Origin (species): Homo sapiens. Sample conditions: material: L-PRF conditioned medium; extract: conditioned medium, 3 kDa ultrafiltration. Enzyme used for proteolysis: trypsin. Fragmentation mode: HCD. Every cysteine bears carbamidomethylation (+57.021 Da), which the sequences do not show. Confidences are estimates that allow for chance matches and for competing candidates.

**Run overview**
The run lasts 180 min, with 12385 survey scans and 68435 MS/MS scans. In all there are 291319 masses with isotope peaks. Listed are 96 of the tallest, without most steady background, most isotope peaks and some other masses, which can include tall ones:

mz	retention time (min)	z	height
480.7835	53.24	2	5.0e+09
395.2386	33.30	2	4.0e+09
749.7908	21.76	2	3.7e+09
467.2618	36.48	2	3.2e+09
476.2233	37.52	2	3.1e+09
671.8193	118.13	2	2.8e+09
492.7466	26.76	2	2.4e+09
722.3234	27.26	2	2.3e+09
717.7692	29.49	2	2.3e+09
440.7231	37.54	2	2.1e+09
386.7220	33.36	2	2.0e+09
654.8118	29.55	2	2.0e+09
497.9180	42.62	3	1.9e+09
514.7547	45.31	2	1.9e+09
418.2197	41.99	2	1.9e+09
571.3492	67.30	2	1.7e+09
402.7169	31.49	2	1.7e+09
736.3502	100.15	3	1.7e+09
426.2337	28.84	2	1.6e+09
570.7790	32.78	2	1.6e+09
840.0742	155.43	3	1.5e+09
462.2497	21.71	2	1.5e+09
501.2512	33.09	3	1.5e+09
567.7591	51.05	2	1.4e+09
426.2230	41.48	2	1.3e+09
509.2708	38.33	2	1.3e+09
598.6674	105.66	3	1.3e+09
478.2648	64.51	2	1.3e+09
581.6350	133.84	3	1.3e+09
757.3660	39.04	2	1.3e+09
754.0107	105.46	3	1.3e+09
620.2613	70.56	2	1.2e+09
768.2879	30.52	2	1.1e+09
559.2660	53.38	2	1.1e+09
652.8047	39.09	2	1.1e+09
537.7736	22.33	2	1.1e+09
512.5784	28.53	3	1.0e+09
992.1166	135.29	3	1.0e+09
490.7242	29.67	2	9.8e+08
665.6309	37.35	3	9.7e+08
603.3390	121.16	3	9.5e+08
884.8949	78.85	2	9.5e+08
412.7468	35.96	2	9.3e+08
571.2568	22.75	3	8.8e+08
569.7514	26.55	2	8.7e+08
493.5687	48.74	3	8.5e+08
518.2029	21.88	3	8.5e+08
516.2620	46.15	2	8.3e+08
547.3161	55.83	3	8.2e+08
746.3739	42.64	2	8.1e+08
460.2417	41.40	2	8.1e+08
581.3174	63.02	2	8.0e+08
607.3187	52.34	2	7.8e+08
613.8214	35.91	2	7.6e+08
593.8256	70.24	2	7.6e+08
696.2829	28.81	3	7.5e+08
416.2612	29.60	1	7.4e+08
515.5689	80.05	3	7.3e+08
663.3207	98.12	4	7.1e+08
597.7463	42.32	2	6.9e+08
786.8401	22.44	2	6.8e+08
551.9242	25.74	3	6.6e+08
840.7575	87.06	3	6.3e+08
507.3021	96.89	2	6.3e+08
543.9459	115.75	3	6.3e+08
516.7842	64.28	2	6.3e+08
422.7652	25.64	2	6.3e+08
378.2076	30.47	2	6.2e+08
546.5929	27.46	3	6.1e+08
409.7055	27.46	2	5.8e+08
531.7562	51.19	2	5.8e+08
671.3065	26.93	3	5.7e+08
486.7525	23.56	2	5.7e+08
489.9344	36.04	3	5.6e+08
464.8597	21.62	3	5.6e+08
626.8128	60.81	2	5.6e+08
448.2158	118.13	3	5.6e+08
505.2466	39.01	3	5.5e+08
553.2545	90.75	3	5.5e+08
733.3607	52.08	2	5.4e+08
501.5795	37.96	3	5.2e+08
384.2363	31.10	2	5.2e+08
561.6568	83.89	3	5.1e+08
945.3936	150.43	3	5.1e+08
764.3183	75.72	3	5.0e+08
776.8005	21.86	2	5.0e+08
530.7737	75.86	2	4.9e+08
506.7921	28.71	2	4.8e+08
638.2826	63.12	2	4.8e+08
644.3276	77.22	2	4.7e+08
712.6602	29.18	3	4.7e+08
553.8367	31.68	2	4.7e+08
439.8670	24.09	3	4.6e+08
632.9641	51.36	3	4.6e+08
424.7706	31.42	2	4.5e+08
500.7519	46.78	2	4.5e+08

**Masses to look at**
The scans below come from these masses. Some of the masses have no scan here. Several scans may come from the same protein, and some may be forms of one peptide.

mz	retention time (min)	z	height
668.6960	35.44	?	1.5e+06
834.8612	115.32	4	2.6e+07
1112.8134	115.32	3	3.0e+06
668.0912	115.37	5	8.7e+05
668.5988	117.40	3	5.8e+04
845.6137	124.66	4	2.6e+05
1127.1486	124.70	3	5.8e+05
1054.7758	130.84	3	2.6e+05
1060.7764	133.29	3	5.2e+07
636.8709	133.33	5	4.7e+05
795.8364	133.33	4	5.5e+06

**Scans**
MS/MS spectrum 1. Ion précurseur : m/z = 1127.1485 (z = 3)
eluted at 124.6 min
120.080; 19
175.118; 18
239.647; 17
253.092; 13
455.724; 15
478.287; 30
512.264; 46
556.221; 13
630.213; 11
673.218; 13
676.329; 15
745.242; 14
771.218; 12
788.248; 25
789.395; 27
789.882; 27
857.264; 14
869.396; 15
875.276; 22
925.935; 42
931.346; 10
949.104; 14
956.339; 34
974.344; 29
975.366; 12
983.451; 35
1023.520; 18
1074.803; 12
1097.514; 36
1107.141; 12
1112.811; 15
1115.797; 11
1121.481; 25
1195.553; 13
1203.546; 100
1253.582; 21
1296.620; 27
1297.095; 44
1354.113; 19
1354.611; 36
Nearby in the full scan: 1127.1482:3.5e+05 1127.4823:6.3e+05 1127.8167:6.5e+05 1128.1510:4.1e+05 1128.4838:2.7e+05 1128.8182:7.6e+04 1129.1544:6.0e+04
Fragment matches: 175.118: y1; 478.287: y3; 239.647: y3++; 455.724: y7++; 1023.520: y8; 512.264: y8++; 676.329: y11++; 869.396: y14++; 925.935: y15++; 983.451: y16++; 1097.514: y18++; 1203.546: y20++; 1354.113: y23++; 673.218: b5; 788.248: b6; 875.276: b7; 974.344: b8; 857.264: b7-H2O; 956.339: b8-H2O; 1121.481: parent-NH3+++; 253.092: DH internal; 556.221: PDIDD internal; 120.080: immonium F; 1354.611: y23++ iso1
Peptide: (carb)-DDFDHDSVPDIDDICPENVDISETDFRR - highly likely, 85%
From: Thrombospondin-1 (THBS1, P07996)

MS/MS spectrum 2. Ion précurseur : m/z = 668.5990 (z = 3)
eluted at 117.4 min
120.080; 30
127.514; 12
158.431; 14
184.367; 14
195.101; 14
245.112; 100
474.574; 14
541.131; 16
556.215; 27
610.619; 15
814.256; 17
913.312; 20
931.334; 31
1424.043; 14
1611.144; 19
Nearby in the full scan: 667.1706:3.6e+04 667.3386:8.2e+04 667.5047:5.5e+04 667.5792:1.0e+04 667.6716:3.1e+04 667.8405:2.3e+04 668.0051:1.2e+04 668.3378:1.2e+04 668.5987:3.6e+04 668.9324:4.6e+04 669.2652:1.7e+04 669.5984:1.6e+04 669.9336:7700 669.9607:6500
Fragment matches: 245.112: y2; 931.334: b8; 814.256: b7-H2O; 120.080: immonium F
Peptide: DDFDHDSVPDIDDICPE - about even, 60%
From: Thrombospondin-1 (THBS1, P07996), if the peptide is right

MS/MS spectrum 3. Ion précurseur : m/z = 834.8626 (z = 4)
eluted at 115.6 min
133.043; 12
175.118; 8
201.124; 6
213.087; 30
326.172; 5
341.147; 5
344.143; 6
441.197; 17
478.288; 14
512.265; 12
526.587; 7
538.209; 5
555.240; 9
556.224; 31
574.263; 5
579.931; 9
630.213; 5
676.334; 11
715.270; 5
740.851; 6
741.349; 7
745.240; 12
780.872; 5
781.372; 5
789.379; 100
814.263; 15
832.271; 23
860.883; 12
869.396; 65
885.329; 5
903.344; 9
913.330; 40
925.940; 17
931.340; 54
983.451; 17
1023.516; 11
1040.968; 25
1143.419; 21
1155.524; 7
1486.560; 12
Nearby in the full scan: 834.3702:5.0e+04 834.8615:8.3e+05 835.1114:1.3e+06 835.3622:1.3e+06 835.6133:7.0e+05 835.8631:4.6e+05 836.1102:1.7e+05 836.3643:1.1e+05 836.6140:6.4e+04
Relative to scan 1, this peptide measures about 43.00 Da lighter. Recurring here: that scan's y1, y3, y8, y8++, y11++, y14++, y15++ and y16++. Moved by the same mass: scan 1's b5 to 630.213, b6 to 745.240, b7 to 832.271, b8 to 931.340.
Fragment matches: 175.118: y1; 478.288: y3; 1023.516: y8; 512.265: y8++; 676.334: y11++; 740.851: y12++; 789.379: y13++; 526.587: y13+++; 869.396: y14++; 579.931: y14+++; 925.940: y15++; 983.451: y16++; 1040.968: y17++; 630.213: b5; 745.240: b6; 832.271: b7; 931.340: b8; 1143.419: b10; 1486.560: b13; 780.872: y13-NH3++; 860.883: y14-NH3++; 814.263: b7-H2O; 913.330: b8-H2O; 903.344: a8; 201.124: IS internal; 213.087: PD internal; 326.172: PDI internal; 341.147: PEN internal; 344.143: DID internal; 441.197: PDID internal; 555.240: PENVD internal; 556.224: PDIDD internal; 133.043: immonium C(cam); 741.349: y12++ iso1; 781.372: y13-NH3++ iso1
Peptide: DDFDHDSVPDIDDICPENVDISETDFRR - almost certain, 99%
From: Thrombospondin-1 (THBS1, P07996)

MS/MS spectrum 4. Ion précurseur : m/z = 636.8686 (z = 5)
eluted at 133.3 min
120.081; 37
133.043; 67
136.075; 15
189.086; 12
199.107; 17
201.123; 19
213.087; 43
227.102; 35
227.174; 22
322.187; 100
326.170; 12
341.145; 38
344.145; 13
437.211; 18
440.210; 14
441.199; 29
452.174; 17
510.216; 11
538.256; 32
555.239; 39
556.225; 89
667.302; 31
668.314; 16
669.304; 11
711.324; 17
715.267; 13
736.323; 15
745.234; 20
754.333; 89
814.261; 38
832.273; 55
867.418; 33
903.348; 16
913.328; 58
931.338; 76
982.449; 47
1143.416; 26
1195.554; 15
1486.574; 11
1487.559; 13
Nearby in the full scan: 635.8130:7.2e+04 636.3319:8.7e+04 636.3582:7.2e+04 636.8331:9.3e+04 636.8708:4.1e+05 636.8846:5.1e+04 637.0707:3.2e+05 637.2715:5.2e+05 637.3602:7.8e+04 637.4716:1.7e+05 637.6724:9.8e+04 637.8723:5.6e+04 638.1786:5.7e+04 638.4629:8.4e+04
Relative to scan 3, the neutral mass is about 156.11 Da lighter. The peaks in common include scan 3's b6, b7, b8, b10 and b13. Moved by the same mass, divided by the ion's charge: that scan's y8 to 867.418 (y7 here), y13++ to 711.324 (y12++ here).
Fragment matches: 322.187: y2; 437.211: y3; 538.256: y4; 667.302: y5; 754.333: y6; 867.418: y7; 982.449: y8; 1195.554: y10; 711.324: y12++; 745.234: b6; 832.273: b7; 931.338: b8; 1143.416: b10; 1486.574: b13; 736.323: y6-H2O; 814.261: b7-H2O; 913.328: b8-H2O; 903.348: a8; 199.107: PE-CO internal; 201.123: IS internal; 213.087: PD internal; 227.102: PE internal; 326.170: PDI internal; 341.145: PEN internal; 344.145: DID internal; 440.210: PENV internal; 441.199: PDID internal; 555.239: PENVD internal; 556.225: PDIDD internal; 669.304: PDIDDI internal; 120.081: immonium F; 133.043: immonium C(cam)
Peptide: DDFDHDSVPDIDDICPENVDISETDFR - almost certain, 99%
From: Thrombospondin-1 (THBS1, P07996)

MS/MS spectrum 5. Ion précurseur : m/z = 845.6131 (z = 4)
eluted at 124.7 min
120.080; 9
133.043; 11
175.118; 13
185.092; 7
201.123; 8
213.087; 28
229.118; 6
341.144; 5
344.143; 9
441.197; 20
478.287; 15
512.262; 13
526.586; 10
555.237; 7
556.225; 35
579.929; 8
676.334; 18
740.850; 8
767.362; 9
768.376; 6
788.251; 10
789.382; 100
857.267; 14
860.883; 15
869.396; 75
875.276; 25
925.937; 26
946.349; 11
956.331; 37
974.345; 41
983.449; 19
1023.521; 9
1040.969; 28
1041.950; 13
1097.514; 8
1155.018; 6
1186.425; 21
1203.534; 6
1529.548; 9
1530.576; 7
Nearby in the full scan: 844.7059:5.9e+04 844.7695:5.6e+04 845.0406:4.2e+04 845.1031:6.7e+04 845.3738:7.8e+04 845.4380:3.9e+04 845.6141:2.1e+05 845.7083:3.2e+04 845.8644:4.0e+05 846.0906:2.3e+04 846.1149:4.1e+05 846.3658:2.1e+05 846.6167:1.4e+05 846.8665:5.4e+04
The same neutral mass as scan 1, at another charge and at about the same time. The peaks in common include that scan's y8, y8++, y11++, y14++, y15++, y16++, y18++ and y20++.
Fragment matches: 175.118: y1; 478.287: y3; 1023.521: y8; 512.262: y8++; 676.334: y11++; 740.850: y12++; 789.382: y13++; 526.586: y13+++; 869.396: y14++; 579.929: y14+++; 925.937: y15++; 983.449: y16++; 1040.969: y17++; 1097.514: y18++; 1155.018: y19++; 1203.534: y20++; 788.251: b6; 875.276: b7; 974.345: b8; 1186.425: b10; 1529.548: b13; 860.883: y14-NH3++; 857.267: b7-H2O; 956.331: b8-H2O; 946.349: a8; 185.092: PD-CO internal; 201.123: IS internal; 213.087: PD internal; 229.118: DI internal; 341.144: PEN internal; 344.143: DID internal; 441.197: PDID internal; 555.237: PENVD internal; 556.225: PDIDD internal; 120.080: immonium F; 133.043: immonium C(cam)
Peptide: (carb)-DDFDHDSVPDIDDICPENVDISETDFRR - highly likely, 85%
From: Thrombospondin-1 (THBS1, P07996)

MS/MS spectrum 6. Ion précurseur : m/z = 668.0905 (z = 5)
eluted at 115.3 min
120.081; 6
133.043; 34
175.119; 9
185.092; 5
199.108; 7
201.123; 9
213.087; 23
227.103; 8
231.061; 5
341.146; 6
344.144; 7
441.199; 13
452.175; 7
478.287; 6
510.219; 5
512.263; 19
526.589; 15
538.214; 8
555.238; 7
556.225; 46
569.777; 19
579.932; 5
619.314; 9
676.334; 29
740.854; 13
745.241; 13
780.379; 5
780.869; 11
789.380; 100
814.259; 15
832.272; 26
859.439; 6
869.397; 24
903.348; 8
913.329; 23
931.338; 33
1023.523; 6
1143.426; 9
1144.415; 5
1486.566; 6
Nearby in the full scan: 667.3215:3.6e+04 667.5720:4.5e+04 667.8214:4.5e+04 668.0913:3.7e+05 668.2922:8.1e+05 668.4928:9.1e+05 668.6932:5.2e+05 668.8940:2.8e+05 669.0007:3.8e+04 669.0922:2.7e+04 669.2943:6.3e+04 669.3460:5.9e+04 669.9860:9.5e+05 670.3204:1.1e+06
Same neutral mass as scan 3, at another charge and at about the same time. Recurring here: that scan's y8, y8++, y11++, y12++, y13++, y13+++, y14++ and y14+++.
Fragment matches: 175.119: y1; 478.287: y3; 1023.523: y8; 512.263: y8++; 569.777: y9++; 619.314: y10++; 676.334: y11++; 740.854: y12++; 789.380: y13++; 526.589: y13+++; 869.397: y14++; 579.932: y14+++; 231.061: b2; 745.241: b6; 832.272: b7; 931.338: b8; 1143.426: b10; 1486.566: b13; 780.379: y13-H2O++; 780.869: y13-NH3++; 814.259: b7-H2O; 913.329: b8-H2O; 903.348: a8; 185.092: PD-CO internal; 199.108: PE-CO internal; 201.123: IS internal; 213.087: PD internal; 227.103: PE internal; 341.146: PEN internal; 344.144: DID internal; 441.199: PDID internal; 555.238: PENVD internal; 556.225: PDIDD internal; 120.081: immonium F; 133.043: immonium C(cam)
Peptide: DDFDHDSVPDIDDICPENVDISETDFRR - almost certain, 99%
From: Thrombospondin-1 (THBS1, P07996)

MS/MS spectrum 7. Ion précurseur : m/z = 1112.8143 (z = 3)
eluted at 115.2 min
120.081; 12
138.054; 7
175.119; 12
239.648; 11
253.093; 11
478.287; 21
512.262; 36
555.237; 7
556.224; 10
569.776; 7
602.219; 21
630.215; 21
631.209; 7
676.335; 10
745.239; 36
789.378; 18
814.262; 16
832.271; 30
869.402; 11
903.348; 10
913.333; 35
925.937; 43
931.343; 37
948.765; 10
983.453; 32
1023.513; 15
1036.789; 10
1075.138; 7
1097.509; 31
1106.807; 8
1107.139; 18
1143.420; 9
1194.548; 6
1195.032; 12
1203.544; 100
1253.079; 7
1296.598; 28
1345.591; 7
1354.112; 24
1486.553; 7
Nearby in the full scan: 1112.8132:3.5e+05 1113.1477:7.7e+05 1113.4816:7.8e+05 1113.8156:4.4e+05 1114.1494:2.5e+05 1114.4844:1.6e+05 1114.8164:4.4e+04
The same neutral mass as scan 3, at another charge and at about the same time. The peaks in common include that scan's y3, y8, y8++, y11++, y13++, y14++, y15++ and y16++.
Fragment matches: 175.119: y1; 478.287: y3; 239.648: y3++; 1023.513: y8; 512.262: y8++; 569.776: y9++; 676.335: y11++; 789.378: y13++; 869.402: y14++; 925.937: y15++; 983.453: y16++; 1097.509: y18++; 1203.544: y20++; 1253.079: y21++; 1296.598: y22++; 1354.112: y23++; 630.215: b5; 745.239: b6; 832.271: b7; 931.343: b8; 1143.420: b10; 1486.553: b13; 1194.548: y20-H2O++; 1195.032: y20-NH3++; 1345.591: y23-NH3++; 814.262: b7-H2O; 913.333: b8-H2O; 602.219: a5; 903.348: a8; 1106.807: parent-H2O+++; 1107.139: parent-NH3+++; 253.093: DH internal; 555.237: PENVD internal; 556.224: PDIDD internal; 120.081: immonium F
Peptide: DDFDHDSVPDIDDICPENVDISETDFRR - almost certain, 99%
From: Thrombospondin-1 (THBS1, P07996)

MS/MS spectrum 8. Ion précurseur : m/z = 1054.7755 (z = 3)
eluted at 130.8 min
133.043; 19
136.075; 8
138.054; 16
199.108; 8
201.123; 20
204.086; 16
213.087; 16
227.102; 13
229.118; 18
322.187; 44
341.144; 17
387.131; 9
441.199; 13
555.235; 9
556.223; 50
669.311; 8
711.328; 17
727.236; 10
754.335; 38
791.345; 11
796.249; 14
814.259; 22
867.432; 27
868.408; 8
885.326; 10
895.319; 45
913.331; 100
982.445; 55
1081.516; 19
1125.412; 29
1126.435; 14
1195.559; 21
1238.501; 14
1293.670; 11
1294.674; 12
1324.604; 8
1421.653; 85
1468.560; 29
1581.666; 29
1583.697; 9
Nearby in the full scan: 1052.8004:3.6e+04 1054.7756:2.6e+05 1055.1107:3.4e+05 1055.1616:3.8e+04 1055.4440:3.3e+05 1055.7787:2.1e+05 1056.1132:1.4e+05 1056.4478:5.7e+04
Fragment matches: 322.187: y2; 754.335: y6; 867.432: y7; 982.445: y8; 1081.516: y9; 1195.559: y10; 1324.604: y11; 1421.653: y12; 711.328: y12++; 1581.666: y13; 791.345: y13++; 727.236: b6; 814.259: b7; 913.331: b8; 1125.412: b10; 1238.501: b11; 1468.560: b13; 796.249: b7-H2O; 895.319: b8-H2O; 199.108: PE-CO internal; 201.123: IS internal; 213.087: PD internal; 227.102: PE internal; 229.118: DI internal; 341.144: PEN internal; 387.131: CPE internal; 441.199: PDID internal; 556.223: PDIDD internal; 669.311: PDIDDI internal; 133.043: immonium C(cam)
Peptide: DDFDHD(-h2o)SVPDIDDICPENVDISETDFR - less likely, 20% or D(-h2o)DFDHDSVPDIDDICPENVDISETDFR - less likely, 20% or DD(-h2o)FDHDSVPDIDDICPENVDISETDFR - less likely, 20% or DDFD(-h2o)HDSVPDIDDICPENVDISETDFR - less likely, 20%
Too few site-determining ions to place the modification firmly.
From: Thrombospondin-1 (THBS1, P07996)

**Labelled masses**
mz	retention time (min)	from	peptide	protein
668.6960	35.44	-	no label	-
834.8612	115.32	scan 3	DDFDHDSVPDIDDICPENVDISETDFRR	THBS1
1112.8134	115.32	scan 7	DDFDHDSVPDIDDICPENVDISETDFRR	THBS1
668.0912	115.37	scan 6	DDFDHDSVPDIDDICPENVDISETDFRR	THBS1
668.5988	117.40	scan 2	DDFDHDSVPDIDDICPE (uncertain)	THBS1, if the peptide is right
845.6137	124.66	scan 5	(carb)-DDFDHDSVPDIDDICPENVDISETDFRR	THBS1
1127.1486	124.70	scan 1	(carb)-DDFDHDSVPDIDDICPENVDISETDFRR	THBS1
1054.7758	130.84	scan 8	DDFDHD(-h2o)SVPDIDDICPENVDISETDFR (site uncertain)	THBS1
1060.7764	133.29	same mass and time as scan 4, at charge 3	DDFDHDSVPDIDDICPENVDISETDFR	THBS1
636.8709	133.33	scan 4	DDFDHDSVPDIDDICPENVDISETDFR	THBS1
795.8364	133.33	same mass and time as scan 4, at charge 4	DDFDHDSVPDIDDICPENVDISETDFR	THBS1

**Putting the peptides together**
- Scans 1, 3, 4, 5, 6, 7 and 8: 2 peptides of Thrombospondin-1 (THBS1, P07996). These scans cover residues 932-959 of its 1170 residues. Scan 2 may belong here too.